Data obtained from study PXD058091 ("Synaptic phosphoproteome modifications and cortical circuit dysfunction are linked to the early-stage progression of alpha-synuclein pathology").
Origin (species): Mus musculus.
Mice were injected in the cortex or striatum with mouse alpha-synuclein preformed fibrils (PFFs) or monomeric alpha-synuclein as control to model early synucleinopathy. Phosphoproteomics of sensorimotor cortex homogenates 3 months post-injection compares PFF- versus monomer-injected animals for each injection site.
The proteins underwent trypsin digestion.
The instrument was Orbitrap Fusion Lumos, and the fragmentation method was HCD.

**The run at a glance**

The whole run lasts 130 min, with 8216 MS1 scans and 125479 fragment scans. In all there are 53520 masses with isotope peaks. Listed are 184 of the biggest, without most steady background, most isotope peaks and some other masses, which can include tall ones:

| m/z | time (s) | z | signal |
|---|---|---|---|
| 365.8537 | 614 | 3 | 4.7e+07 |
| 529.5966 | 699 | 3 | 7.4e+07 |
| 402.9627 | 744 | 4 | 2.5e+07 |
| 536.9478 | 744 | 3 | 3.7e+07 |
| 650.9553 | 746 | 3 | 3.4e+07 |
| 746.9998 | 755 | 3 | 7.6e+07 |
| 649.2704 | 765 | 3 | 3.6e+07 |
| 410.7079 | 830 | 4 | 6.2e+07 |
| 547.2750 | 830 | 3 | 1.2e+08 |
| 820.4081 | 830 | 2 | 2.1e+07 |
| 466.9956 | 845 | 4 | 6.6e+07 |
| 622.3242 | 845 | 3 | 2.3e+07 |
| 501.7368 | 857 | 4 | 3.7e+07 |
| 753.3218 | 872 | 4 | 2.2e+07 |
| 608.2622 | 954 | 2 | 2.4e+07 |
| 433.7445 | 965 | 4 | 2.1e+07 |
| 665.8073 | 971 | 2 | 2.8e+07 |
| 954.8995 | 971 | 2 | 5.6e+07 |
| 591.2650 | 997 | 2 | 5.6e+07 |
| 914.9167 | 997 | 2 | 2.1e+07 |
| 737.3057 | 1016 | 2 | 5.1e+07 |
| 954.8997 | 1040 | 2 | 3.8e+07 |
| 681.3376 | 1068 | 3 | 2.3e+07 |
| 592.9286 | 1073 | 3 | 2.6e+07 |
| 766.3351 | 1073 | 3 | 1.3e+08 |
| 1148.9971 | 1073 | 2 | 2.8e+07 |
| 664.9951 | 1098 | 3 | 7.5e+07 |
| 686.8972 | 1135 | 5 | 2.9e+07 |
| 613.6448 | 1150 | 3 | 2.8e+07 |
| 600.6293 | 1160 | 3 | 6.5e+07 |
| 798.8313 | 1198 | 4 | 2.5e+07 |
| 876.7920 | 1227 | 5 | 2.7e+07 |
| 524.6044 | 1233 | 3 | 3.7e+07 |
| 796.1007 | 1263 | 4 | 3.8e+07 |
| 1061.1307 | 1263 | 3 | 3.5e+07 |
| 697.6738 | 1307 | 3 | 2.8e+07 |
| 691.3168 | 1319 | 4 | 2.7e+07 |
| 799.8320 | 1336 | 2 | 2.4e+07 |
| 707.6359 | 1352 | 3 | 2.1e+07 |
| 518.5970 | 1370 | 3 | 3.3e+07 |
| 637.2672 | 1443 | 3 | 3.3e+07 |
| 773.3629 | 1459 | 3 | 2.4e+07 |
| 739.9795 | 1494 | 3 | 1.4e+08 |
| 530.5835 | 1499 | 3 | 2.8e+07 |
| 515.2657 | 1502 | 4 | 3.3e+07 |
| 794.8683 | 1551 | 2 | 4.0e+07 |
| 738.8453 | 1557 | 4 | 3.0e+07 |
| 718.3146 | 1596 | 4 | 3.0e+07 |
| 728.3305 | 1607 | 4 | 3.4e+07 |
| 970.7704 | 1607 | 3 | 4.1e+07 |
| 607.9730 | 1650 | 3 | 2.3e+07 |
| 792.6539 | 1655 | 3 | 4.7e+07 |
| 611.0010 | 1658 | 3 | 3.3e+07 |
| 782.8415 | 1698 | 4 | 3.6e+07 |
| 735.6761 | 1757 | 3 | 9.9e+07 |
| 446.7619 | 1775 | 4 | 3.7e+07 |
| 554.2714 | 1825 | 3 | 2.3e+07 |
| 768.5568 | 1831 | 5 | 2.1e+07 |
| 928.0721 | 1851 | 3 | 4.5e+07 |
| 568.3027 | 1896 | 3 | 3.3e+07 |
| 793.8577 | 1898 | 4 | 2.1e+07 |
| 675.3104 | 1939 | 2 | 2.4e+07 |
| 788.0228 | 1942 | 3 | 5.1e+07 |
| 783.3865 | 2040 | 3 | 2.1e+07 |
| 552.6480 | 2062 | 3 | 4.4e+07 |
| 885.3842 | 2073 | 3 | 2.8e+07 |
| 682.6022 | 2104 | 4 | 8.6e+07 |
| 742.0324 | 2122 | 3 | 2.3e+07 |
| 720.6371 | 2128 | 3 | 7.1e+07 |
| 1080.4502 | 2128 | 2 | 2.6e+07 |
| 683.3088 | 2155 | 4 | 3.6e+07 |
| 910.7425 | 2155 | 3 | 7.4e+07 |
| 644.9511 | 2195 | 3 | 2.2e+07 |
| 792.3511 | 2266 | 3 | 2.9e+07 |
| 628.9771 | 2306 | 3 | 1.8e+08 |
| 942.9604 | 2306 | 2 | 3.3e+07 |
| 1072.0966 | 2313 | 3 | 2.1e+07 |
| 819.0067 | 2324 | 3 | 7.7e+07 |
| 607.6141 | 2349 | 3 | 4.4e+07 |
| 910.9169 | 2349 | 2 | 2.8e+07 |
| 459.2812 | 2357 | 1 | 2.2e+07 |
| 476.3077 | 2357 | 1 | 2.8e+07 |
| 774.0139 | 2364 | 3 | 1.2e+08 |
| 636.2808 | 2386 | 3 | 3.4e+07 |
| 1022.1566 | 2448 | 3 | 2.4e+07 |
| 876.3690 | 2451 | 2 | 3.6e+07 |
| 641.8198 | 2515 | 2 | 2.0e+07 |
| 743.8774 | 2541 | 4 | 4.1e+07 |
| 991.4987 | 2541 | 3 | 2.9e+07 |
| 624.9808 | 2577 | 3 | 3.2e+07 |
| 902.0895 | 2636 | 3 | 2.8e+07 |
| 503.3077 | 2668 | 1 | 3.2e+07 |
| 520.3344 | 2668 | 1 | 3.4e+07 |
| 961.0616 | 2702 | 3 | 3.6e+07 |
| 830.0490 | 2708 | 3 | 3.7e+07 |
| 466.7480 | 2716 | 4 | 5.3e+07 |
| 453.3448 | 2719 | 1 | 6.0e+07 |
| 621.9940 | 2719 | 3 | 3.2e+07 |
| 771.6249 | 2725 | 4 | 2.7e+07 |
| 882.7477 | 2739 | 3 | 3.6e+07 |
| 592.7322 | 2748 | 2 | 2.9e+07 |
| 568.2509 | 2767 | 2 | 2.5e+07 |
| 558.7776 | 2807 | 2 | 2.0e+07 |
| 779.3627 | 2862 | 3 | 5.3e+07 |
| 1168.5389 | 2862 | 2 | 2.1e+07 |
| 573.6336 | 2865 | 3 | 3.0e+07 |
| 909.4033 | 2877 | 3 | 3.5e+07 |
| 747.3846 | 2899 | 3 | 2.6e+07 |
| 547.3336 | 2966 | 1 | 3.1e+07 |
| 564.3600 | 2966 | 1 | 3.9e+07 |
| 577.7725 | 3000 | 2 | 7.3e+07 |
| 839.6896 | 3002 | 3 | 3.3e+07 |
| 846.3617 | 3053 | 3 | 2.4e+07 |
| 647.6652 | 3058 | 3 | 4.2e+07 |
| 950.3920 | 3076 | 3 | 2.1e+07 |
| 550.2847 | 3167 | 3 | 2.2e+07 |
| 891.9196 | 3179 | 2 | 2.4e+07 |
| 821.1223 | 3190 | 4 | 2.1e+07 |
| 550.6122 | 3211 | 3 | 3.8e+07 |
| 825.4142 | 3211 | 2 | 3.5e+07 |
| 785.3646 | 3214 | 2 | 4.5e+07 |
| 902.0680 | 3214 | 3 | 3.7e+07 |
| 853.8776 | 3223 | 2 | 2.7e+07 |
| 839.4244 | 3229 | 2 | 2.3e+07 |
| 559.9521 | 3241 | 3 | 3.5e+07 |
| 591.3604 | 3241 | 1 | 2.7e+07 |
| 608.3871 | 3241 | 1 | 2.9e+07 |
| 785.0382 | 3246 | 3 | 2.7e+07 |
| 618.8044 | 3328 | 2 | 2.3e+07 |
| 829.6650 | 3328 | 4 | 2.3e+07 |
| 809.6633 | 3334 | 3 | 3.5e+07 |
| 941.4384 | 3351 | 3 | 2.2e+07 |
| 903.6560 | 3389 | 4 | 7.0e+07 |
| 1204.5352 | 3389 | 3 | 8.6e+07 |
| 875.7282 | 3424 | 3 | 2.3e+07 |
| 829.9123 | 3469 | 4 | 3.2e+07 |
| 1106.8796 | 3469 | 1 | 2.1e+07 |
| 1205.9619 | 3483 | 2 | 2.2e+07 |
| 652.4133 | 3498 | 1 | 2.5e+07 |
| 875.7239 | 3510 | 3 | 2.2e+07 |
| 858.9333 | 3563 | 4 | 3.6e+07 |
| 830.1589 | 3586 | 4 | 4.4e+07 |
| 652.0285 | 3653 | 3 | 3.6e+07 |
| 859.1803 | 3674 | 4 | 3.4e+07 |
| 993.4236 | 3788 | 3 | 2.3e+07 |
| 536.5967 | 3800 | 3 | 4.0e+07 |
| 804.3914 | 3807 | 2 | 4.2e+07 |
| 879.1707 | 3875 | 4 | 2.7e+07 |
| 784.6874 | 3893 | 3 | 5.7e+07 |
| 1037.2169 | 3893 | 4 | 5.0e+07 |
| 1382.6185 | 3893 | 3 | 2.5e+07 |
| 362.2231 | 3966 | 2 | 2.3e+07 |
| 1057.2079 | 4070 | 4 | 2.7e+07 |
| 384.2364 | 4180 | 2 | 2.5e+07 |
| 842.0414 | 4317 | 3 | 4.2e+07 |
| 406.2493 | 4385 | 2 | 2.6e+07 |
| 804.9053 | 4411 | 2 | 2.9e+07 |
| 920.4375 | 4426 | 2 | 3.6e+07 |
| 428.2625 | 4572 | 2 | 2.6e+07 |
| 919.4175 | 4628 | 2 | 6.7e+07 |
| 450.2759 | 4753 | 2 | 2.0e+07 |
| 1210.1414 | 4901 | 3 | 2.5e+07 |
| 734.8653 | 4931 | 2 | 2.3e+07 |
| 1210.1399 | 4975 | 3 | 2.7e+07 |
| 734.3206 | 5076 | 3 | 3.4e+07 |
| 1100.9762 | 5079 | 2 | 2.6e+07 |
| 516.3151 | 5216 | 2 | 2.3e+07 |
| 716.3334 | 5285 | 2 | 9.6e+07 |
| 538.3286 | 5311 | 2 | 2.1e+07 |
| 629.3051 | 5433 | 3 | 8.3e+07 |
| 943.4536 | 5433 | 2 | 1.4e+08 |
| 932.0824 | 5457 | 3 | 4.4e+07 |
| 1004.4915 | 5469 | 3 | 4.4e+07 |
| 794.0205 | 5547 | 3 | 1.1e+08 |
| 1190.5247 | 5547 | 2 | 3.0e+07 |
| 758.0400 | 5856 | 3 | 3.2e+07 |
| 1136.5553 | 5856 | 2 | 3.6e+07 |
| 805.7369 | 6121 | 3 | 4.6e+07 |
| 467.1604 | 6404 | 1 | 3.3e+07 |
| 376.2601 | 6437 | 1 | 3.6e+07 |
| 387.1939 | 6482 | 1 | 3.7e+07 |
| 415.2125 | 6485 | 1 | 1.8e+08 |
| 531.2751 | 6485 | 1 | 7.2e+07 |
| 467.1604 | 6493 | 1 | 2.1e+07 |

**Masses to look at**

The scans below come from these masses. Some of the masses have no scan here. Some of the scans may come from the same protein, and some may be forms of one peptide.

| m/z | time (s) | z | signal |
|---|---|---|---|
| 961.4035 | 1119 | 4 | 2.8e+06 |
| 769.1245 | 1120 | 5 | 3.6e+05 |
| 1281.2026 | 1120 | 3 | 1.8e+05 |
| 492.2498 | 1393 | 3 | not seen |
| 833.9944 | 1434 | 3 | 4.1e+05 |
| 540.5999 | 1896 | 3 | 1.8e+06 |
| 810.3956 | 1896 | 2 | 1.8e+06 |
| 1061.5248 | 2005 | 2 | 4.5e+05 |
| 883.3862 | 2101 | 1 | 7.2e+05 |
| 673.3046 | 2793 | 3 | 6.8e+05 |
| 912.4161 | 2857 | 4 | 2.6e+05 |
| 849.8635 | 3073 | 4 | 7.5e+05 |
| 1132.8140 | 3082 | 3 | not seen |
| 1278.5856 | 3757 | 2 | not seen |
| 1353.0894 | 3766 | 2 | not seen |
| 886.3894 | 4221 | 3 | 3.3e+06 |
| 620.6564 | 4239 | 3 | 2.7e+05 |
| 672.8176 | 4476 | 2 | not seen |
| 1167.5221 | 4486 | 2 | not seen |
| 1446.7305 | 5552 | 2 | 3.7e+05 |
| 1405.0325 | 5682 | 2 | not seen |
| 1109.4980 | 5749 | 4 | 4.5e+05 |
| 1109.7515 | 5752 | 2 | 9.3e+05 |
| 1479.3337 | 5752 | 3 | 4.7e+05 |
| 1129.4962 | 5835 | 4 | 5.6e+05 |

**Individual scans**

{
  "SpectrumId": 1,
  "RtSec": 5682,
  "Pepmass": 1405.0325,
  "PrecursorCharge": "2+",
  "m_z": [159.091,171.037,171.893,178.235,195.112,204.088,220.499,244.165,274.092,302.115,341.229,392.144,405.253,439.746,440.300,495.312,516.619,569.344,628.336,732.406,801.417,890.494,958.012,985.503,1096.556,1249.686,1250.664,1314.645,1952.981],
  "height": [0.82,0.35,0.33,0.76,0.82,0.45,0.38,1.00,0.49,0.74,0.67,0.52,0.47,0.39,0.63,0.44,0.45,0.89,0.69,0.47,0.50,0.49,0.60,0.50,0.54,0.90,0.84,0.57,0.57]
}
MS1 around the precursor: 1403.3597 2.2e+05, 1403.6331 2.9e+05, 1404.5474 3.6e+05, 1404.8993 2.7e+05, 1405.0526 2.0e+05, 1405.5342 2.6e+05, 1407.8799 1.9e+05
Peptide matches:
1) RIAVEYS[Phospho]DS[Phospho]EDDSEFDEVDWLE selected as M+1	30%
2) RIAVEYS[Phospho]DSEDDS[Phospho]EFDEVDWLE selected as M+1	20%
3) RIAVEYSDS[Phospho]EDDS[Phospho]EFDEVDWLE selected as M+1	10%
4) something else	40%
Protein: Actin-binding protein WASF1 (Wasf1, Q8R5H6), if the peptide is right
Peak annotations under the best match: 159.09: immonium W; 341.23: b3; 392.14: EFD internal; 440.30: b4; 569.34: b5; 732.41: b6; 801.42: b7-H3PO4

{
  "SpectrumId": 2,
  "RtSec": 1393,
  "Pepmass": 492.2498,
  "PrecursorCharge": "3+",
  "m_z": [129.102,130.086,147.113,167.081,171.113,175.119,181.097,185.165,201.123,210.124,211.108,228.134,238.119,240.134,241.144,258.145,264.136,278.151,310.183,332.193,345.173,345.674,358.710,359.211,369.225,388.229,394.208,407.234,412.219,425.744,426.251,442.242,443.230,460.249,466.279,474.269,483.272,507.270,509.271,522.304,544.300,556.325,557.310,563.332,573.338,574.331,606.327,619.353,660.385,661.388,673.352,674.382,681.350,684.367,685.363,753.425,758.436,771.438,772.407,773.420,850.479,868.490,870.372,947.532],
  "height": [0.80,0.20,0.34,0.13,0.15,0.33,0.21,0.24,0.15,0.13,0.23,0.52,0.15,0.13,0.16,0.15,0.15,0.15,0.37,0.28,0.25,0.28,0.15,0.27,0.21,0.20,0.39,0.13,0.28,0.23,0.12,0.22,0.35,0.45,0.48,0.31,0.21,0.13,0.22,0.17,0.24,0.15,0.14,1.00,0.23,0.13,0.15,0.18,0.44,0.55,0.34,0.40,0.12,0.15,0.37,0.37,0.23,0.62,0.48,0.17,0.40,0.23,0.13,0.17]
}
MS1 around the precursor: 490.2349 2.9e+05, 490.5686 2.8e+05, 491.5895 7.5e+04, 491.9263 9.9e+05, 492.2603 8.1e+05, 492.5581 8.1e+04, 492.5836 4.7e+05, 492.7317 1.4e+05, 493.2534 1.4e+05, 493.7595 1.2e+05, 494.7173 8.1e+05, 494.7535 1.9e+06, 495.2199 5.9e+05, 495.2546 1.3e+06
Peptide matches:
1) VQTT[Phospho]PPPTIQGQK	85%
2) VQT[Phospho]TPPPTIQGQK	15%
Protein: AP2-associated protein kinase 1 (Aak1, Q3UHJ0)
Peak annotations under the best match: 129.10: y1-H2O; 130.09: y1-NH3; 147.11: y1; 210.12: b2-H2O; 211.11: b2-NH3; 228.13: b2; 258.15: y2-NH3; 332.19: y3; 412.22: b4-H3PO4; 425.74: y8-H2O²⁺; 442.24: y4-H2O; 443.23: y4-NH3; 460.25: y4; 474.27: y9-H2O²⁺; 483.27: y9²⁺; 509.27: b5-H3PO4; 573.34: y5; 606.33: b6-H3PO4; 674.38: y6; 753.43: y7-H2O; 771.44: y7; 850.48: y8-H2O; 868.49: y8; 947.53: y9-H2O

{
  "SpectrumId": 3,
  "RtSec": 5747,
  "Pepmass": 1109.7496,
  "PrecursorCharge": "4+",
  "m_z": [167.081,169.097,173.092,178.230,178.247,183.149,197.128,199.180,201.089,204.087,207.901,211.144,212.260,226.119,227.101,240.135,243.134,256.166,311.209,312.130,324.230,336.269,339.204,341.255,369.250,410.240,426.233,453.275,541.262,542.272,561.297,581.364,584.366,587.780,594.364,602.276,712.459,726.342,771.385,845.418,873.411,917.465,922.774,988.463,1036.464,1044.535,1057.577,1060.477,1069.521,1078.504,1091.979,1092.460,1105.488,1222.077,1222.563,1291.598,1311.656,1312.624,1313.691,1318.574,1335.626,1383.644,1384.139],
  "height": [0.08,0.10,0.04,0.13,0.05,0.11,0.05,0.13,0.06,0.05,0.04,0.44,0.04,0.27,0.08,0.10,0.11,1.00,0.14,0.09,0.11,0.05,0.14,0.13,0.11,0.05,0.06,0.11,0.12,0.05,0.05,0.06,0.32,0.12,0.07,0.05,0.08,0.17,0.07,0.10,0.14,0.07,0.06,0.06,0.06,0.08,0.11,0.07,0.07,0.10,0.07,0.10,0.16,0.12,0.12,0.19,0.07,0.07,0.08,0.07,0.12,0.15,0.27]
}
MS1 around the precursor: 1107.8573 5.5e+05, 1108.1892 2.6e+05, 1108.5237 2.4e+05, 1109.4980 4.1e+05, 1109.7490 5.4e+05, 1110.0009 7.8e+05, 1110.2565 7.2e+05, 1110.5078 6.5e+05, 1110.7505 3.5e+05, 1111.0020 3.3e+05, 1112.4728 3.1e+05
Peptide matches:
1) AALIPAGLSDGQFYS[Phospho]PPESEAGS[Phospho]EEEAEEKQESEKPLLEL selected as M+1	20%
2) AALIPAGLS[Phospho]DGQFYSPPESEAGS[Phospho]EEEAEEKQESEKPLLEL selected as M+1	15%
3) AALIPAGLSDGQFYS[Phospho]PPES[Phospho]EAGSEEEAEEKQESEKPLLEL selected as M+1	10%
4) AALIPAGLS[Phospho]DGQFYSPPES[Phospho]EAGSEEEAEEKQESEKPLLEL selected as M+1	5%
5) something else	50%
Protein: STARD3 N-terminal-like protein (Stard3nl, Q9DCI3), if the peptide is right
Peak annotations under the best match: 226.12: PAG internal; 243.13: y2-H2O; 256.17: b3; 324.23: LIP internal; 339.20: IPAG internal; 341.26: a4; 369.25: b4; 426.23: PAGLS internal; 541.26: PAGLSD internal; 584.37: y5; 594.36: b7; 712.46: y6; 1057.58: y9; 1222.08: y22-H3PO4²⁺; 1383.64: y25-H3PO4²⁺; 1384.14: y25-H3PO4²⁺ M+1

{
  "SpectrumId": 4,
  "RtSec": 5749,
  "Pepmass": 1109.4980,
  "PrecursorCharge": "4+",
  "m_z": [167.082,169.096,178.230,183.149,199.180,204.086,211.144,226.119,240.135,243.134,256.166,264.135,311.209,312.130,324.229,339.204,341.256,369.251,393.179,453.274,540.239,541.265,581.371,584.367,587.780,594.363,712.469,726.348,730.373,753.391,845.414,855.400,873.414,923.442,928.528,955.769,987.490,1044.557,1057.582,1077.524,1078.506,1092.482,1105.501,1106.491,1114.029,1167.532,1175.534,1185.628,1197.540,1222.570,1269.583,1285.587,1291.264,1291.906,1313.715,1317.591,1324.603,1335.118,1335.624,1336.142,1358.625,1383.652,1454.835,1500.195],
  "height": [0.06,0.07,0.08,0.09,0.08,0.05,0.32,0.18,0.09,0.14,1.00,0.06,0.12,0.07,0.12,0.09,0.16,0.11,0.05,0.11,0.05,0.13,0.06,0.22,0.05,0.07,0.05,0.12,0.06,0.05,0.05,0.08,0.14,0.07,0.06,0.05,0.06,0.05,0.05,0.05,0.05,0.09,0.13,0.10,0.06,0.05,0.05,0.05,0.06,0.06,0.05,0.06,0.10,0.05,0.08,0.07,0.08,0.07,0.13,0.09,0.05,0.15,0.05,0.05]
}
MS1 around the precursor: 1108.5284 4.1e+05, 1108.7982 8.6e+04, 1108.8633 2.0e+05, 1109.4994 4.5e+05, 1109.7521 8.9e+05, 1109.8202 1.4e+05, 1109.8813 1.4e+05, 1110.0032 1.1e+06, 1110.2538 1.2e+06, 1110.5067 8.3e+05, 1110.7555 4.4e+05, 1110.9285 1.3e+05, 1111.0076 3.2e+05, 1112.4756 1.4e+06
Peptide matches:
1) AALIPAGLSDGQFYS[Phospho]PPESEAGS[Phospho]EEEAEEKQESEKPLLEL	35%
2) AALIPAGLS[Phospho]DGQFYSPPESEAGS[Phospho]EEEAEEKQESEKPLLEL	30%
3) AALIPAGLSDGQFYS[Phospho]PPES[Phospho]EAGSEEEAEEKQESEKPLLEL	5%
4) AALIPAGLS[Phospho]DGQFYSPPES[Phospho]EAGSEEEAEEKQESEKPLLEL	5%
5) something else	25%
Protein: STARD3 N-terminal-like protein (Stard3nl, Q9DCI3)
Peak annotations under the best match: 226.12: PAG internal; 243.13: y2-H2O; 256.17: b3; 324.23: LIP internal; 339.20: IPAG internal; 341.26: a4; 369.25: b4; 453.27: PLLE internal; 541.27: PAGLSD internal; 584.37: y5; 594.36: b7; 712.47: y6; 1057.58: y9; 1114.03: y20-H3PO4²⁺; 1335.12: y24-H3PO4²⁺; 1335.62: y24-H3PO4²⁺ M+1; 1383.65: y25-H3PO4²⁺

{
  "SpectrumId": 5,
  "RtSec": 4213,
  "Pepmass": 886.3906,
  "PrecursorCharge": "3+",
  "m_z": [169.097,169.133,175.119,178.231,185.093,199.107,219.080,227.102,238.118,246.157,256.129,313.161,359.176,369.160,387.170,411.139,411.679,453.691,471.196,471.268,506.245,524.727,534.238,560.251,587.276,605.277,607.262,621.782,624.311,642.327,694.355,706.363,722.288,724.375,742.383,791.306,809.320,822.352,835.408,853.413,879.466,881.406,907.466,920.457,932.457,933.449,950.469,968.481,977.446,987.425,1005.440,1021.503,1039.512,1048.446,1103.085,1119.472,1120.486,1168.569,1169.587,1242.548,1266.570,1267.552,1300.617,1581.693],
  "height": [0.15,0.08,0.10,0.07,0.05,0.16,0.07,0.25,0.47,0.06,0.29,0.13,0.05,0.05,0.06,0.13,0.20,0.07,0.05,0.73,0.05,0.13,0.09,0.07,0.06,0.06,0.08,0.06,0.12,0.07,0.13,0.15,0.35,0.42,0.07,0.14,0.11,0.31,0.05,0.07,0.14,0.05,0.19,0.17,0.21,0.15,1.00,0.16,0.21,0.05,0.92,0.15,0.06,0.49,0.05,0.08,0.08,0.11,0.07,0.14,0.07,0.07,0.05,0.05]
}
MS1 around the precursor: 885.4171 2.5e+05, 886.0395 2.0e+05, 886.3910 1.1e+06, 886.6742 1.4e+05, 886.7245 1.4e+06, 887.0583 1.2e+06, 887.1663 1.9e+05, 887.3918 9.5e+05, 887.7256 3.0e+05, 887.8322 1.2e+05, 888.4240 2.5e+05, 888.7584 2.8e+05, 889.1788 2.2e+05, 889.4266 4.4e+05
Peptide matches:
1) SRS[Phospho]PVDSPVPASMFAPEPSS[Phospho]PGAAR	80%
2) SRS[Phospho]PVDSPVPASMFAPEPS[Phospho]SPGAAR	15%
3) S[Phospho]RSPVDSPVPASMFAPEPSS[Phospho]PGAAR	5%
Protein: GTP-binding protein 1 (Gtpbp1, O08582)
Peak annotations under the best match: 169.10: PA internal; 175.12: y1; 185.09: SP internal; 199.11: PE-CO internal; 219.08: SM internal; 227.10: PE internal; 238.12: PAS-H2O internal; 246.16: y2; 256.13: PAS internal; 313.16: b3-H3PO4; 387.17: PASM internal; 411.14: b3; 411.68: y8²⁺; 453.69: b8²⁺; 471.27: y5; 524.73: y10²⁺; 534.24: PASMF internal; 560.25: y11²⁺; 605.28: PASMFA internal; 607.26: b5; 621.78: b12-H2O²⁺; 624.31: b6-H3PO4; 722.29: b6; 724.38: y8-H3PO4; 791.31: b7-H2O; 809.32: b7; 822.35: y8; 853.41: y9-H3PO4; 907.47: b9-H3PO4; 950.47: y10-H3PO4; 977.45: a9; 987.43: b9-H2O; 1005.44: b9; 1021.50: y11-H3PO4; 1048.45: y10; 1168.57: y12-H3PO4; 1242.55: b12-H2O

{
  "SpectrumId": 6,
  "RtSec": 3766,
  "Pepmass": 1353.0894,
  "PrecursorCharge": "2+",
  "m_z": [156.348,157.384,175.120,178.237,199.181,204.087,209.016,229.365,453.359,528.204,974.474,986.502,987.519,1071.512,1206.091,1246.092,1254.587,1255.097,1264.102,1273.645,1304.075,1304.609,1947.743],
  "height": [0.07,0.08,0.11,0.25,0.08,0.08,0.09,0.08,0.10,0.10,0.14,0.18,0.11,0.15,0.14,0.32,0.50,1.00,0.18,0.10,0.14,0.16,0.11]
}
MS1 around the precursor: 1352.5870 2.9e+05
Peptide matches: no reliable match

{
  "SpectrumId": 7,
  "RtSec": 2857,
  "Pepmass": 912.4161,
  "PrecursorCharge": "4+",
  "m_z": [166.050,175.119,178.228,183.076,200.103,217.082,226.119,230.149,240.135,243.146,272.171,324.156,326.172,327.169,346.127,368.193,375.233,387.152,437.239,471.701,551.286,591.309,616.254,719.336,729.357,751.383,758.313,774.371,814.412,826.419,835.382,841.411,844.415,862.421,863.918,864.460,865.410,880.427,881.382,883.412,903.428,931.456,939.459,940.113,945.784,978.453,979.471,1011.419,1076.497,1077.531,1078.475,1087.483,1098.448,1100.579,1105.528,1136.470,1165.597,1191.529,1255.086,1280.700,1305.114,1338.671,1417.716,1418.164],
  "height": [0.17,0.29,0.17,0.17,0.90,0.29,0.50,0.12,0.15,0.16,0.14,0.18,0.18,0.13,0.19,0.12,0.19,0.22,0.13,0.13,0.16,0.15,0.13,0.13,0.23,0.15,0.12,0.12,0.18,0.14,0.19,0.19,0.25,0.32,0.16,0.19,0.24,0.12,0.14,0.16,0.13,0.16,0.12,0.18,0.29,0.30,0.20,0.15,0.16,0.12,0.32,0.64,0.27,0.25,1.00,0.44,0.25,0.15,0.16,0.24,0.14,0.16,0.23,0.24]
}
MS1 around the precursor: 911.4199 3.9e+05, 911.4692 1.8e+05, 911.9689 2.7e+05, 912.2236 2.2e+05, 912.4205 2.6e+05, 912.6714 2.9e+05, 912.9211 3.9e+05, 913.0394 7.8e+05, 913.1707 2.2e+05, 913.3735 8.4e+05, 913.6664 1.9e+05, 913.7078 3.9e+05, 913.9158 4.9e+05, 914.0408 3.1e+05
Peptide matches:
1) AGAASEEVPQTS[Phospho]LSSARPGTPSDHQPQEATQFER	20%
2) AGAASEEVPQTSLSS[Phospho]ARPGTPSDHQPQEATQFER	20%
3) AGAASEEVPQTSLSSARPGT[Phospho]PSDHQPQEATQFER	15%
4) AGAASEEVPQTSLS[Phospho]SARPGTPSDHQPQEATQFER	15%
5) something else	30%
Protein: a variant or close relative of GRB10-interacting GYF protein 2 (Gigyf2, Q6Y7W8), if the peptide is right
Peak annotations under the best match: 175.12: y1; 200.10: b3; 226.12: y3²⁺; 326.17: EVP internal; 327.17: PQT internal; 346.13: SEE internal; 616.25: b7; 751.38: y6; 835.38: y14²⁺; 862.42: y7-H2O; 880.43: y7; 1076.50: y19²⁺; 1105.53: y9; 1305.11: y24-H3PO4²⁺; 1418.16: y25²⁺

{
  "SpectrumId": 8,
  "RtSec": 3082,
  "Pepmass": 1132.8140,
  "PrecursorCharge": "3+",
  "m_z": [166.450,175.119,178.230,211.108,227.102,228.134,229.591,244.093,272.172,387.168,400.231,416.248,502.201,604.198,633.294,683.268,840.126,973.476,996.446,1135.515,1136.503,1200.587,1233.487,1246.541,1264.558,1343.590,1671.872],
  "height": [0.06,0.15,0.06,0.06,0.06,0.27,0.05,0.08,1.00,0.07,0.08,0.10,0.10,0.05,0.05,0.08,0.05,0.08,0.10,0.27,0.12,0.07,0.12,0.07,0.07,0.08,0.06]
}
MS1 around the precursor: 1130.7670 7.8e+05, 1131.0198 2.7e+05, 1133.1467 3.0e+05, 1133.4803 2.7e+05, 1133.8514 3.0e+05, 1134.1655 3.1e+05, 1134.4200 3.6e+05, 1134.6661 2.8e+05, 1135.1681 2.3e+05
Peptide matches:
1) VQIPVSHPDPEPVS[Phospho]DNEDDSYDEEVHDPR	30%
2) VQIPVS[Phospho]HPDPEPVSDNEDDSYDEEVHDPR	25%
3) something else	45%
Protein: Zona occludens protein 1 (Tjp1, B9EHJ3), if the peptide is right
Peak annotations under the best match: 175.12: y1; 211.11: b2-NH3; 227.10: PE internal; 228.13: b2; 244.09: NE internal; 272.17: y2; 996.45: y8; 1246.54: y10

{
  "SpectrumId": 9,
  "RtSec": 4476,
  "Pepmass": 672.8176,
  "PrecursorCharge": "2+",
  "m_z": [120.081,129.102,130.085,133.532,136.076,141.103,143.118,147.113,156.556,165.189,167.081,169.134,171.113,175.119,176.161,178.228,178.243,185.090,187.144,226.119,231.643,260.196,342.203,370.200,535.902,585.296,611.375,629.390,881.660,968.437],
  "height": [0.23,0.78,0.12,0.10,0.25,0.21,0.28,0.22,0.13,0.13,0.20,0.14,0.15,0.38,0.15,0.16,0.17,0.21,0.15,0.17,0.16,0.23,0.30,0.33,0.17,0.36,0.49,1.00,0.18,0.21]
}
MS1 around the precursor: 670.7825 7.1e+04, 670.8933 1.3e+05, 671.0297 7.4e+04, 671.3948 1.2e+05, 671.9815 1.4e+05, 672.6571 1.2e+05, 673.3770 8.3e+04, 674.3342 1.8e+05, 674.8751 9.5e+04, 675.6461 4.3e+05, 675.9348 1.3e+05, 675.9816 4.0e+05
Peptide matches: unknown

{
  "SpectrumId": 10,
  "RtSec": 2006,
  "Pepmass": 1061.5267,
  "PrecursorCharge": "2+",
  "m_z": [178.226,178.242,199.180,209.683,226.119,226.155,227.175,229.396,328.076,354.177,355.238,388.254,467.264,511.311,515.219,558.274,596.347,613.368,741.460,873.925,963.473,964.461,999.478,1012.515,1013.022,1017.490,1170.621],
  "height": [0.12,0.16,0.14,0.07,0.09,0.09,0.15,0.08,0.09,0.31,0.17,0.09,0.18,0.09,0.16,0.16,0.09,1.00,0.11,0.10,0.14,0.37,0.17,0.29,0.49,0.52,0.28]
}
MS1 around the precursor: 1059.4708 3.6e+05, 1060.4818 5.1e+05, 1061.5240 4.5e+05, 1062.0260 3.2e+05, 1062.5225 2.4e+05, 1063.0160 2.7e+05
Peptide matches:
1) LLQTTNNS[Phospho]PMNSKPQQIK	65%
2) LLQTT[Phospho]NNSPMNSKPQQIK	10%
3) LLQT[Phospho]TNNSPMNSKPQQIK	10%
Protein: GTP-binding protein 1 (Gtpbp1, O08582)
Peak annotations under the best match: 199.18: a2; 226.12: PQ internal; 226.16: KP internal; 227.18: b2; 354.18: PQQ internal; 355.24: b3; 388.25: y3; 596.35: y5-NH3; 613.37: y5; 741.46: y6; 1012.52: precursor-H3PO4²⁺; 1013.02: precursor-H3PO4²⁺ M+1; 1170.62: y10

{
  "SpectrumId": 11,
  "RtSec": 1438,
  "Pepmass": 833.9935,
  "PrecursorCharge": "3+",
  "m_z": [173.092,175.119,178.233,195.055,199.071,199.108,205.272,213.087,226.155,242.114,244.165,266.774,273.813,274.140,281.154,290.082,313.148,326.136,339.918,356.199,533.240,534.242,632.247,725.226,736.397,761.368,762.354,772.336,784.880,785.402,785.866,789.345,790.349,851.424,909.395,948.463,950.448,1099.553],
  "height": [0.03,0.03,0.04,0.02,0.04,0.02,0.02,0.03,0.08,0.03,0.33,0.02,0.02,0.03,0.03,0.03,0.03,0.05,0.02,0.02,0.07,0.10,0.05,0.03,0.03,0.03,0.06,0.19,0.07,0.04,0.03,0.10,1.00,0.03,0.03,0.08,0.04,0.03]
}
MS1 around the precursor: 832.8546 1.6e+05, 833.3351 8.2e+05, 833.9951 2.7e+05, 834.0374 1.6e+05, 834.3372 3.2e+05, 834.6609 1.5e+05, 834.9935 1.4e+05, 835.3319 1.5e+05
Peptide matches: no peptide assigned

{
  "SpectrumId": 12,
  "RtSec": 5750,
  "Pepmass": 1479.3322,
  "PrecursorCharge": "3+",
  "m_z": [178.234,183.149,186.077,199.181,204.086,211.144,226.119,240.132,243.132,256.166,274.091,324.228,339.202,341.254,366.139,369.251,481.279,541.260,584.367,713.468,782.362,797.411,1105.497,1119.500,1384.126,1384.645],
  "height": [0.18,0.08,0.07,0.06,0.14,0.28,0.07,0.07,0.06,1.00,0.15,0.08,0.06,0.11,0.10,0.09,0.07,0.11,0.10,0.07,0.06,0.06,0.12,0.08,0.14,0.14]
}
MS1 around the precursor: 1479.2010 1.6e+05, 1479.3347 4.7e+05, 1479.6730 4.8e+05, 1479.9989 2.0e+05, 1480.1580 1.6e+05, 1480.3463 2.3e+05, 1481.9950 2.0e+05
Peptide matches:
1) AALIPAGLSDGQFYS[Phospho]PPESEAGSEEEAEEKQES[Phospho]EKPLLEL selected as M+1	15%
2) AALIPAGLSDGQFYS[Phospho]PPESEAGS[Phospho]EEEAEEKQESEKPLLEL selected as M+1	10%
3) AALIPAGLSDGQFYS[Phospho]PPES[Phospho]EAGSEEEAEEKQESEKPLLEL selected as M+1	10%
4) AALIPAGLS[Phospho]DGQFYS[Phospho]PPESEAGSEEEAEEKQESEKPLLEL selected as M+1	5%
5) something else	60%
Protein: STARD3 N-terminal-like protein (Stard3nl, Q9DCI3), if the peptide is right
Peak annotations under the best match: 226.12: PAG internal; 243.13: y2-H2O; 256.17: b3; 324.23: LIP internal; 339.20: IPAG internal; 341.25: a4; 369.25: b4; 541.26: PAGLSD internal; 584.37: y5; 1384.13: y24²⁺

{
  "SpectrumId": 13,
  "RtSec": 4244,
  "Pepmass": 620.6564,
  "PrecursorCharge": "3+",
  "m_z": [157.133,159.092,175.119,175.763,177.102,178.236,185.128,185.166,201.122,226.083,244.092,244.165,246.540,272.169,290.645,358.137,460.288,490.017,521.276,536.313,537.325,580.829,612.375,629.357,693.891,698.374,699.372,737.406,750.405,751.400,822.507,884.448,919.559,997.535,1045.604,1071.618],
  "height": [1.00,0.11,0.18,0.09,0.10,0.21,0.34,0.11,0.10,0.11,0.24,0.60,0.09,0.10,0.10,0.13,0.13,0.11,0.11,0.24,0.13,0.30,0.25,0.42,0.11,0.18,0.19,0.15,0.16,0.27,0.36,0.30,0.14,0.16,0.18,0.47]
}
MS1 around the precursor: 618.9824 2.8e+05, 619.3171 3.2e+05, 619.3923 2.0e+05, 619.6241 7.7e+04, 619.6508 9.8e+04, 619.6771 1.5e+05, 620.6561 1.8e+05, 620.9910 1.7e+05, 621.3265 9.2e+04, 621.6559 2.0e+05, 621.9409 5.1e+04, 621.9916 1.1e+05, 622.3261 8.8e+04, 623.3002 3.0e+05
Peptide matches:
1) ALSSGGSITS[Phospho]PPLSPALPK	40%
2) ALSSGGS[Phospho]ITSPPLSPALPK	15%
3) ALS[Phospho]SGGSITSPPLSPALPK	10%
4) ALSS[Phospho]GGSITSPPLSPALPK	10%
5) something else	25%
Protein: GRB10-interacting GYF protein 2 (Gigyf2, Q6Y7W8), if the peptide is right
Peak annotations under the best match: 157.13: a2; 185.13: b2; 244.17: y2; 460.29: y9²⁺; 612.38: y6; 822.51: y8; 919.56: y9

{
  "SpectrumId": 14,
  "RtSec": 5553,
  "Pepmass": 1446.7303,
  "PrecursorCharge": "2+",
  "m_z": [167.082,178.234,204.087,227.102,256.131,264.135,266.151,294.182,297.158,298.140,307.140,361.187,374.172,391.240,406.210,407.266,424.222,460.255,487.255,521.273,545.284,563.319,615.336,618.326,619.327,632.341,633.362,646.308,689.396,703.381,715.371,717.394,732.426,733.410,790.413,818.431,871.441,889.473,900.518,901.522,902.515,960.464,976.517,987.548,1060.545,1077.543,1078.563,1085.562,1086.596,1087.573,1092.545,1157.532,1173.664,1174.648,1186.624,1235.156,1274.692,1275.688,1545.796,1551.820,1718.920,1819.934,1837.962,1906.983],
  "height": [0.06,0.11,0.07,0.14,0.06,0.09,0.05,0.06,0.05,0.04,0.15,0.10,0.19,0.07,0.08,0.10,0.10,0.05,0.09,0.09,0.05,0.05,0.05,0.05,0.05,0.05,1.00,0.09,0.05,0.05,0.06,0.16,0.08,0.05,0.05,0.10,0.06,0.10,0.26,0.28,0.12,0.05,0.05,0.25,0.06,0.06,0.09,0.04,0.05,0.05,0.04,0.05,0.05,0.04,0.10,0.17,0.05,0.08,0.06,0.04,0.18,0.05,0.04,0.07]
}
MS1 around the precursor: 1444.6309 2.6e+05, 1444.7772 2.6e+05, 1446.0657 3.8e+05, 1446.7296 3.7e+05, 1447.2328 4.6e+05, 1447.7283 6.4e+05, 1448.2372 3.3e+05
Peptide matches:
1) VSAS[Phospho]PPPVTASTPAQFTSVSPAVPEFLK	80%
2) VS[Phospho]ASPPPVTASTPAQFTSVSPAVPEFLK	10%
Protein: Myocardin-related transcription factor B (Mrtfb, P59759)
Peak annotations under the best match: 227.10: PE internal; 256.13: SPA internal; 294.18: PPV internal; 297.16: PAQ internal; 374.17: PEF internal; 407.27: y3; 424.22: b5-H3PO4; 487.26: PEFL internal; 521.27: b6-H3PO4; 563.32: PPPVTA internal; 618.33: b7-H3PO4; 633.36: y5; 717.39: b8-H3PO4; 732.43: y6; 818.43: b9-H3PO4; 889.47: b10-H3PO4; 900.52: y8; 901.52: y8 M+1; 976.52: b11-H3PO4; 987.55: y9; 1077.54: b12-H3PO4; 1157.53: b12-H2O; 1173.66: y11; 1274.69: y12; 1275.69: y12 M+1

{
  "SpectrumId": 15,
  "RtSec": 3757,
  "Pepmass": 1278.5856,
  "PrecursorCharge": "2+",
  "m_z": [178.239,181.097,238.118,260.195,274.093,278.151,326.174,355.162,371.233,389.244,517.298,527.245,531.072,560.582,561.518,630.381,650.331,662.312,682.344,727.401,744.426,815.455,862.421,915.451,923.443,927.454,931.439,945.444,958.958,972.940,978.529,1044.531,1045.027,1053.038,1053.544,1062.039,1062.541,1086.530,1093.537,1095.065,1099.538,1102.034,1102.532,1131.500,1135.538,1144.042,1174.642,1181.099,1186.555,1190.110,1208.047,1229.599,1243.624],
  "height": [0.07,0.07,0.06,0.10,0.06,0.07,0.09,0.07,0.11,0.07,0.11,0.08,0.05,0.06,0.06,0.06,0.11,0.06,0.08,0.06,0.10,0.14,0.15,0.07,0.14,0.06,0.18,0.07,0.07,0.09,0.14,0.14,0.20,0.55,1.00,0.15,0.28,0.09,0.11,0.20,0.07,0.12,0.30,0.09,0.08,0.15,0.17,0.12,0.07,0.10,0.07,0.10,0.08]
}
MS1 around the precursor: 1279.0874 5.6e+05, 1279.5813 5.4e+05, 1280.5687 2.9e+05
Peptide matches:
1) ATT[Phospho]PPNQGRPDS[Phospho]PVYANLQELK	80%
2) AT[Phospho]TPPNQGRPDS[Phospho]PVYANLQELK	10%
Protein: Rho GTPase-activating protein 12 (Arhgap12, Q8C0D4)
Peak annotations under the best match: 260.20: y2; 371.23: y3-H2O; 389.24: y3; 517.30: y4; 630.38: y5; 662.31: y11-H2O²⁺; 727.40: y6-NH3; 744.43: y6; 815.46: y7; 978.53: y8; 1053.04: y19-H3PO4²⁺; 1053.54: y19-H3PO4²⁺ M+1; 1093.54: y19-NH3²⁺; 1102.03: y19²⁺; 1102.53: y19²⁺ M+1; 1174.64: y10; 1229.60: precursor-H3PO4²⁺

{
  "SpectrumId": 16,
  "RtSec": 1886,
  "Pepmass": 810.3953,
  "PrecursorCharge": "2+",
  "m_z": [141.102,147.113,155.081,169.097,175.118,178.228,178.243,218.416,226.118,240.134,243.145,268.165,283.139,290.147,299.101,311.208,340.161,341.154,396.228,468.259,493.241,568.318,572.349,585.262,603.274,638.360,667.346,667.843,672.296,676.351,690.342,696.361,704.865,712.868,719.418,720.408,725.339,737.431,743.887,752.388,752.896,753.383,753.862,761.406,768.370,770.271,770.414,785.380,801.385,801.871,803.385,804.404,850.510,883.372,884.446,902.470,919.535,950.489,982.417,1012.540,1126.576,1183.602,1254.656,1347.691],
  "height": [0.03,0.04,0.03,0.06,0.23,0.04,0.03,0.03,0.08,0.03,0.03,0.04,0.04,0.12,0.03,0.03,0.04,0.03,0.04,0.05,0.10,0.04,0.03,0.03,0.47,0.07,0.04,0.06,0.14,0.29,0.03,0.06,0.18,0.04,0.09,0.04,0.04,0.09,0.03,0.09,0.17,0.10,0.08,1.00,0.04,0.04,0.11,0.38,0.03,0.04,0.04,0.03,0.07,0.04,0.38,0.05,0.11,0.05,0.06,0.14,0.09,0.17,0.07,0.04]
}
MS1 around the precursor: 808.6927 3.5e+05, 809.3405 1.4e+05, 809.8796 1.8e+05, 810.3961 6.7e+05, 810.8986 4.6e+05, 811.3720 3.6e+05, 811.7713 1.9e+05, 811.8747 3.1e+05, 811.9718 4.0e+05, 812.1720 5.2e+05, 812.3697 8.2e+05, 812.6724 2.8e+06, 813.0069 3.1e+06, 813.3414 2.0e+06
Peptide matches:
1) LGPAGNKVIS[Phospho]PSEDR	99%
Protein: Protein kinase C (Prkca, Q4VA93)
Peak annotations: 141.10: PA-CO internal; 155.08: GP internal; 169.10: PA internal; 175.12: y1; 226.12: GPA internal; 243.15: NK internal; 268.17: b3; 283.14: GPAG internal; 290.15: y2; 340.16: PAGN internal; 396.23: b5; 468.26: PAGNK internal; 493.24: b6-NH3; 585.26: y5-H2O; 603.27: y5; 638.36: b7; 672.30: y6-H3PO4; 676.35: y13-H3PO4²⁺; 704.87: y14-H3PO4²⁺; 719.42: b8-H2O; 720.41: b8-NH3; 725.34: y13²⁺; 737.43: b8; 753.86: y14²⁺; 761.41: precursor-H3PO4²⁺; 770.27: y6; 785.38: y7-H3PO4; 801.39: precursor-H2O²⁺; 801.87: precursor-NH3²⁺; 850.51: b9; 884.45: y8-H3PO4; 919.54: b10-H3PO4; 982.42: y8; 1012.54: y9-H3PO4; 1126.58: y10-H3PO4; 1183.60: b12-H2O; 1254.66: y12-H3PO4; 1347.69: b14-H3PO4

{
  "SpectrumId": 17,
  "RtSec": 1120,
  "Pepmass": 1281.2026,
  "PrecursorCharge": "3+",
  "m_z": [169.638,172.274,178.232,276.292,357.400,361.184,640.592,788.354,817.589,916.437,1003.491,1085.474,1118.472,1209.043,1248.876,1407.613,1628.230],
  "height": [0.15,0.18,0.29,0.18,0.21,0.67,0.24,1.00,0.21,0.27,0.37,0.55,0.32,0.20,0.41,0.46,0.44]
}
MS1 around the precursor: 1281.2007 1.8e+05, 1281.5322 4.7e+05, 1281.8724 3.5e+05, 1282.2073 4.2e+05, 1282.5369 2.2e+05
Peptide matches:
1) SGDET[Phospho]PGSEAPGDKAVEEQGDDQDSEKSKPAGSDGER	25%
2) SGDETPGSEAPGDKAVEEQGDDQDS[Phospho]EKSKPAGSDGER	10%
3) SGDETPGS[Phospho]EAPGDKAVEEQGDDQDSEKSKPAGSDGER	10%
4) S[Phospho]GDETPGSEAPGDKAVEEQGDDQDSEKSKPAGSDGER	10%
5) something else	45%
Protein: Heterogeneous nuclear ribonucleoprotein U-like protein 2 (Hnrnpul2, Q00PI9), if the peptide is right
Peak annotations under the best match: 361.18: y3; 788.35: y8; 916.44: y9; 1003.49: y10; 1209.04: y23-NH3²⁺; 1407.61: y27-NH3²⁺; 1628.23: y32-NH3²⁺

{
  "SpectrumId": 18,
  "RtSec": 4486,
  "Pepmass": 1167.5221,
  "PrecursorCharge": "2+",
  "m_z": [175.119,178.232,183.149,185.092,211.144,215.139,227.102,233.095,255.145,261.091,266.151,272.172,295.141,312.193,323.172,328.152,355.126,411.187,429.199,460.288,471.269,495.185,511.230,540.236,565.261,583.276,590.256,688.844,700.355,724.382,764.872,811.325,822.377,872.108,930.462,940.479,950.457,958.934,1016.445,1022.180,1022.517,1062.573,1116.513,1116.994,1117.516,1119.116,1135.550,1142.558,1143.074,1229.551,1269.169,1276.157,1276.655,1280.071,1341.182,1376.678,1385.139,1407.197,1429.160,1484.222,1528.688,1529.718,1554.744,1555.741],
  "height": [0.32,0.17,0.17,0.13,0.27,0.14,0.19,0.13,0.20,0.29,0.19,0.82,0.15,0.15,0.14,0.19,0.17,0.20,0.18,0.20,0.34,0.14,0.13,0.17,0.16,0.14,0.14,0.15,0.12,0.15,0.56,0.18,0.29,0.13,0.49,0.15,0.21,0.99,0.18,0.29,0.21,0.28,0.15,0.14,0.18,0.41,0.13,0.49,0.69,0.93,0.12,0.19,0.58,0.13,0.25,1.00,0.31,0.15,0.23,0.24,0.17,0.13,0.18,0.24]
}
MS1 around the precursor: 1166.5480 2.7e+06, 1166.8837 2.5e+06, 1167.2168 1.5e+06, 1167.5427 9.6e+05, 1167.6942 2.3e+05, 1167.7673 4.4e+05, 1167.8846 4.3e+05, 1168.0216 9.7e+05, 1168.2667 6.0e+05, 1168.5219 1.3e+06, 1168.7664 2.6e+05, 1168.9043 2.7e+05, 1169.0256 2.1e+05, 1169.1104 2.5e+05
Peptide matches:
1) SPVDSPVPASMFAPEPSS[Phospho]PGAAR	45%
2) SPVDSPVPASMFAPEPS[Phospho]SPGAAR	20%
3) PTGSSQDGSGELPT[Phospho]QEPSARPR	5%
4) something else	30%
Protein: GTP-binding protein 1 (Gtpbp1, O08582), if the peptide is right
Peak annotations under the best match: 175.12: y1; 185.09: b2; 266.15: b3-H2O; 471.27: y5; 565.26: b6-H2O; 583.28: b6; 724.38: y8-H3PO4; 950.46: y10-H3PO4; 1554.74: y16-H3PO4; 1555.74: y16-H3PO4 M+1

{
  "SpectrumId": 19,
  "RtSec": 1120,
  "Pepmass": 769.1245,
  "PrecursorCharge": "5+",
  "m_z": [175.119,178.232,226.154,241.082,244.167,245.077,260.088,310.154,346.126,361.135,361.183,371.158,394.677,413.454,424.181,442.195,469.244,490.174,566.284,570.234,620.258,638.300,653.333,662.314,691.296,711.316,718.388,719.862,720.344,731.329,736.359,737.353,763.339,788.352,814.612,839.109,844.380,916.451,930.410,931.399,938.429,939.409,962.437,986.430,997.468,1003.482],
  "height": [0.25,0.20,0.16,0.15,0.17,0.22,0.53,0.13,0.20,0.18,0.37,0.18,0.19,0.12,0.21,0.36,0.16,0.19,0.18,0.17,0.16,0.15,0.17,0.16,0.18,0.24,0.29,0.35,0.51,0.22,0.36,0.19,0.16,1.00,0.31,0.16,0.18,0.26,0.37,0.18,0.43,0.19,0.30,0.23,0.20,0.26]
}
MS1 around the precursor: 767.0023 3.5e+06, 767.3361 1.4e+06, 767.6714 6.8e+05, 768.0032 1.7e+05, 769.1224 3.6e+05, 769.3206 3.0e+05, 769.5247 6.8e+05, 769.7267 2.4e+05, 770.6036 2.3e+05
Peptide matches:
1) SGDETPGSEAPGDKAVEEQGDDQDS[Phospho]EKSKPAGSDGER	55%
2) SGDETPGS[Phospho]EAPGDKAVEEQGDDQDSEKSKPAGSDGER	25%
3) SGDET[Phospho]PGSEAPGDKAVEEQGDDQDSEKSKPAGSDGER	5%
4) something else	15%
Protein: Heterogeneous nuclear ribonucleoprotein U-like protein 2 (Hnrnpul2, Q00PI9)
Peak annotations under the best match: 175.12: y1; 260.09: b3; 346.13: DET internal; 361.18: y3; 371.16: PGSE internal; 394.68: y8²⁺; 442.20: PGSEA internal; 490.17: b5; 566.28: y11²⁺; 620.26: y6; 691.30: y7; 788.35: y8; 844.38: y16-H3PO4²⁺; 916.45: y9; 930.41: y18-H3PO4²⁺; 1003.48: y10

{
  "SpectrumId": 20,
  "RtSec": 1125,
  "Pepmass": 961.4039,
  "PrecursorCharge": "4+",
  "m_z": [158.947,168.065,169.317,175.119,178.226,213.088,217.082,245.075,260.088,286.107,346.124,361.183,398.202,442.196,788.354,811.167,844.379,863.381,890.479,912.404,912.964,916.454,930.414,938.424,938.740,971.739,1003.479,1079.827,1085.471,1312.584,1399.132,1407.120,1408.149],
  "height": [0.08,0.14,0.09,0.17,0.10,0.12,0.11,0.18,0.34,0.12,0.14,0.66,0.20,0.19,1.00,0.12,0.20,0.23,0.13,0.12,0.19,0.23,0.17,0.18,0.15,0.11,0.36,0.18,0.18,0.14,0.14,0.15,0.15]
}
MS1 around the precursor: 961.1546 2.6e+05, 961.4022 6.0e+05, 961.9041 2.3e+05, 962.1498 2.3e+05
Peptide matches:
1) SGDETPGSEAPGDKAVEEQGDDQDS[Phospho]EKSKPAGSDGER selected as M+1	80%
2) SGDETPGSEAPGDKAVEEQGDDQDSEKS[Phospho]KPAGSDGER selected as M+1	5%
3) something else	15%
Protein: Heterogeneous nuclear ribonucleoprotein U-like protein 2 (Hnrnpul2, Q00PI9)
Peak annotations under the best match: 175.12: y1; 217.08: SE internal; 245.08: DE internal; 260.09: b3; 346.12: DET internal; 361.18: y3; 398.20: PGDK internal; 442.20: PGSEA internal; 788.35: y8; 844.38: y16-H3PO4²⁺; 916.45: y9; 1003.48: y10; 1407.12: y27-H3PO4²⁺

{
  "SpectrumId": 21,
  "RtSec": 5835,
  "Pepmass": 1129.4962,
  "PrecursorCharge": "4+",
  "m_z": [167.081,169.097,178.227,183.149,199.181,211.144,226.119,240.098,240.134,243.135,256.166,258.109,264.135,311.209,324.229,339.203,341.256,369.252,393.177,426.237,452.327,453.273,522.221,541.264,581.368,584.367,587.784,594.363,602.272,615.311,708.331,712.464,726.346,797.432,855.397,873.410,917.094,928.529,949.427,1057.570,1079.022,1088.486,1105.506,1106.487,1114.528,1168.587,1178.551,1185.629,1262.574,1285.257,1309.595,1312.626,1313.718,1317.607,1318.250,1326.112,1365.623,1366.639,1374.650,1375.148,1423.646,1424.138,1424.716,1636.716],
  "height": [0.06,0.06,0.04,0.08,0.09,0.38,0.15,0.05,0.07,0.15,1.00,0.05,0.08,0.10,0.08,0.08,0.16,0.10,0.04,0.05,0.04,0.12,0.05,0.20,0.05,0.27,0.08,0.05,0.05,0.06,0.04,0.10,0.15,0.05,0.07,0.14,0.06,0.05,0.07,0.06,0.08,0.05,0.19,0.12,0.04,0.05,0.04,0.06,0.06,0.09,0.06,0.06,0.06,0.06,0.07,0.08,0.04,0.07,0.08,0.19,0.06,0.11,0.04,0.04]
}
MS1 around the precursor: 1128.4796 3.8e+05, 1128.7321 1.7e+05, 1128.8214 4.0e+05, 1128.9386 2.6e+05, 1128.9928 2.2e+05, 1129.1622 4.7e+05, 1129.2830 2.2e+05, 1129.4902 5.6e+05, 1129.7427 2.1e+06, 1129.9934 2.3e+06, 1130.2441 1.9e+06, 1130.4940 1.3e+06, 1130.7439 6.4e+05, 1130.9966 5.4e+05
Peptide matches:
1) AALIPAGLS[Phospho]DGQFYS[Phospho]PPESEAGS[Phospho]EEEAEEKQESEKPLLEL	30%
2) AALIPAGLSDGQFYS[Phospho]PPES[Phospho]EAGS[Phospho]EEEAEEKQESEKPLLEL	15%
3) AALIPAGLS[Phospho]DGQFYS[Phospho]PPES[Phospho]EAGSEEEAEEKQESEKPLLEL	15%
4) AALIPAGLS[Phospho]DGQFYSPPES[Phospho]EAGS[Phospho]EEEAEEKQESEKPLLEL	5%
5) something else	35%
Protein: STARD3 N-terminal-like protein (Stard3nl, Q9DCI3), if the peptide is right
Peak annotations under the best match: 226.12: PAG internal; 240.10: EAG-H2O internal; 243.14: y2-H2O; 256.17: b3; 258.11: EAG internal; 324.23: LIP internal; 339.20: IPAG internal; 341.26: a4; 369.25: b4; 452.33: KPLL internal; 453.27: PLLE internal; 584.37: y5; 594.36: b7; 712.46: y6; 928.53: y8; 1057.57: y9; 1168.59: y10-NH3; 1178.55: y21-H3PO4²⁺; 1185.63: y10; 1313.72: y11; 1423.65: y25-H2O²⁺; 1424.14: y25-NH3²⁺

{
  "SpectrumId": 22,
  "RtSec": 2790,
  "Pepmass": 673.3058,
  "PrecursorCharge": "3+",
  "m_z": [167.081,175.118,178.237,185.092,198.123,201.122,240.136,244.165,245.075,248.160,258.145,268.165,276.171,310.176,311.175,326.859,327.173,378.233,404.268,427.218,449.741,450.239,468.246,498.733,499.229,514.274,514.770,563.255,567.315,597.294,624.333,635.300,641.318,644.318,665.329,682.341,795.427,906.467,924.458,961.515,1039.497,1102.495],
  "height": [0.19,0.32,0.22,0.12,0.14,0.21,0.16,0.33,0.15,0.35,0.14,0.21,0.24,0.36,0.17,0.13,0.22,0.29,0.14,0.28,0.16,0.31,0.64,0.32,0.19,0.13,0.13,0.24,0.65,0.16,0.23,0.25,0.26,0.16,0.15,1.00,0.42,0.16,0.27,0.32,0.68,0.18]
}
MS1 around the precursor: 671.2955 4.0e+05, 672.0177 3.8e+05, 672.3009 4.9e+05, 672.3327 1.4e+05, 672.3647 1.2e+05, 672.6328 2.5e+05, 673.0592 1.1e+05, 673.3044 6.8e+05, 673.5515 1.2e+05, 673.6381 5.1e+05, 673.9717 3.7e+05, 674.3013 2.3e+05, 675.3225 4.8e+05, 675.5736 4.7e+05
Peptide matches:
1) FKKS[Phospho]QS[Phospho]IDEIDVGTYK	99%
Protein: Leucine-rich repeat-containing protein 7 (Lrrc7, Q80TE7)
Peak annotations: 240.14: VGT-H2O internal; 258.15: VGT internal; 276.17: b2; 310.18: y2; 404.27: b3; 450.24: y4-H2O; 468.25: y4; 498.73: b8-H3PO4²⁺; 563.26: b9-H3PO4²⁺; 567.32: y5; 682.34: y6; 795.43: y7; 906.47: y8-H2O; 1039.50: y9

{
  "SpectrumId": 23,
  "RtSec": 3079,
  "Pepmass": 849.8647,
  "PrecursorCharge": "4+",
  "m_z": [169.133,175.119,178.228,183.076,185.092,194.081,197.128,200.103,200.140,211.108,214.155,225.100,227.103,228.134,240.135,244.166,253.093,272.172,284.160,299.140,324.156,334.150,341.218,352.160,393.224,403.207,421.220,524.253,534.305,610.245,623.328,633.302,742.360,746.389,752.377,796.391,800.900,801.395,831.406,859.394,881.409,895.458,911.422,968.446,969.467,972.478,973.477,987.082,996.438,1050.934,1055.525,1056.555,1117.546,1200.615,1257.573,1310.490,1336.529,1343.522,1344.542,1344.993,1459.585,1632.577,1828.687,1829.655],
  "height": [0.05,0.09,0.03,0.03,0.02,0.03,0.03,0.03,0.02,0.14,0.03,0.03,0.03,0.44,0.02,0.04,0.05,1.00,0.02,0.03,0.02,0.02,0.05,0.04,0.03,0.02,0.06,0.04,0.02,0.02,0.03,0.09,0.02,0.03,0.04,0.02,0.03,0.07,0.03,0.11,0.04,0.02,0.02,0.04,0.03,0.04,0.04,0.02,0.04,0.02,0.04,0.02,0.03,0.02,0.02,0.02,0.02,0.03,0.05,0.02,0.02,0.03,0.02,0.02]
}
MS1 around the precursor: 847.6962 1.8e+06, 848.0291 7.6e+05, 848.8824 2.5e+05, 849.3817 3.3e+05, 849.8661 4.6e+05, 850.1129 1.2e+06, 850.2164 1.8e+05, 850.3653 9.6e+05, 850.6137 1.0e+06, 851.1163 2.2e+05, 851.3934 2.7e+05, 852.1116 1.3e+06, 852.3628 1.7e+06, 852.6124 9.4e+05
Peptide matches:
1) VQIPVSHPDPEPVS[Phospho]DNEDDSYDEEVHDPR	35%
2) VQIPVS[Phospho]HPDPEPVSDNEDDSYDEEVHDPR	25%
3) VQIPVSHPDPEPVSDNEDDS[Phospho]YDEEVHDPR	20%
4) VQIPVSHPDPEPVSDNEDDSY[Phospho]DEEVHDPR	10%
Protein: Zona occludens protein 1 (Tjp1, B9EHJ3)
Peak annotations under the best match: 169.13: PV-CO internal; 175.12: y1; 197.13: PV internal; 200.14: a2; 211.11: b2-NH3; 225.10: SH internal; 227.10: PE internal; 228.13: b2; 253.09: HD internal; 272.17: y2; 284.16: PVS internal; 324.16: PEP internal; 341.22: b3; 352.16: VHD internal; 421.22: PVSH internal; 524.25: y4; 623.33: y5; 633.30: PVSHPD internal; 881.41: y7; 996.44: y8; 1344.54: y11-NH3

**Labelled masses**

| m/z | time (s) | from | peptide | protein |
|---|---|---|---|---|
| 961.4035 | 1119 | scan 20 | SGDETPGSEAPGDKAVEEQGDDQDS[Phospho]EKSKPAGSDGER selected as M+1 (site uncertain) | Hnrnpul2 |
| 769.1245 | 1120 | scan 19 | SGDETPGSEAPGDKAVEEQGDDQDS[Phospho]EKSKPAGSDGER (site uncertain) | Hnrnpul2 |
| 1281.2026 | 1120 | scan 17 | SGDET[Phospho]PGSEAPGDKAVEEQGDDQDSEKSKPAGSDGER (only a guess) | Hnrnpul2, if the peptide is right |
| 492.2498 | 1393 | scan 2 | VQTT[Phospho]PPPTIQGQK (site uncertain) | Aak1 |
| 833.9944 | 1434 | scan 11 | unlabelled | - |
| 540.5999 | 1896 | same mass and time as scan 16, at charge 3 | LGPAGNKVIS[Phospho]PSEDR | Prkca |
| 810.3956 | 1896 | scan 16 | LGPAGNKVIS[Phospho]PSEDR | Prkca |
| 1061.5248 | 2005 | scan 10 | LLQTTNNS[Phospho]PMNSKPQQIK (site uncertain) | Gtpbp1 |
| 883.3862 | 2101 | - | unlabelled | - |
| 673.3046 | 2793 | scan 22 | FKKS[Phospho]QS[Phospho]IDEIDVGTYK | Lrrc7 |
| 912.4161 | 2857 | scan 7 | AGAASEEVPQTS[Phospho]LSSARPGTPSDHQPQEATQFER (only a guess) | a variant or close relative of Gigyf2, if the peptide is right |
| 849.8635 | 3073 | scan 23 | VQIPVSHPDPEPVS[Phospho]DNEDDSYDEEVHDPR (site uncertain) | Tjp1 |
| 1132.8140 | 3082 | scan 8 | VQIPVSHPDPEPVS[Phospho]DNEDDSYDEEVHDPR (only a guess) | Tjp1, if the peptide is right |
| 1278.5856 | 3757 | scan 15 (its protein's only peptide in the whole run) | ATT[Phospho]PPNQGRPDS[Phospho]PVYANLQELK (site uncertain) | Arhgap12 (rests on one peptide) |
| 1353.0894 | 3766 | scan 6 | unlabelled | - |
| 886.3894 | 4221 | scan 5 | SRS[Phospho]PVDSPVPASMFAPEPSS[Phospho]PGAAR (site uncertain) | Gtpbp1 |
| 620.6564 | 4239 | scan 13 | ALSSGGSITS[Phospho]PPLSPALPK (only a guess) | Gigyf2, if the peptide is right |
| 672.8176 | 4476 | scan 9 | unlabelled | - |
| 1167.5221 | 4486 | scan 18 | SPVDSPVPASMFAPEPSS[Phospho]PGAAR (only a guess) | Gtpbp1, if the peptide is right |
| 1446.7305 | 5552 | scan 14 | VSAS[Phospho]PPPVTASTPAQFTSVSPAVPEFLK (site uncertain) | Mrtfb |
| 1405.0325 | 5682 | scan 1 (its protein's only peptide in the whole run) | RIAVEYS[Phospho]DS[Phospho]EDDSEFDEVDWLE selected as M+1 (only a guess) | Wasf1, if the peptide is right (rests on one peptide) |
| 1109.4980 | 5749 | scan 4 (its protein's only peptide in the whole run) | AALIPAGLSDGQFYS[Phospho]PPESEAGS[Phospho]EEEAEEKQESEKPLLEL (site uncertain) | Stard3nl (rests on one peptide) |
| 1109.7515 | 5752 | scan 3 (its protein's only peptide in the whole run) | AALIPAGLSDGQFYS[Phospho]PPESEAGS[Phospho]EEEAEEKQESEKPLLEL selected as M+1 (only a guess) | Stard3nl, if the peptide is right (rests on one peptide) |
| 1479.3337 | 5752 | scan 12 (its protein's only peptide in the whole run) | AALIPAGLSDGQFYS[Phospho]PPESEAGSEEEAEEKQES[Phospho]EKPLLEL selected as M+1 (only a guess) | Stard3nl, if the peptide is right (rests on one peptide) |
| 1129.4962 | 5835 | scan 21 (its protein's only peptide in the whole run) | AALIPAGLS[Phospho]DGQFYS[Phospho]PPESEAGS[Phospho]EEEAEEKQESEKPLLEL (only a guess) | Stard3nl, if the peptide is right (rests on one peptide) |

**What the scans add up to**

- Scans 5 and 10: 2 peptides of GTP-binding protein 1 (Gtpbp1, O08582). These scans cover residues 6-30 and 573-590 of its 668 residues. Scan 18 may belong here too.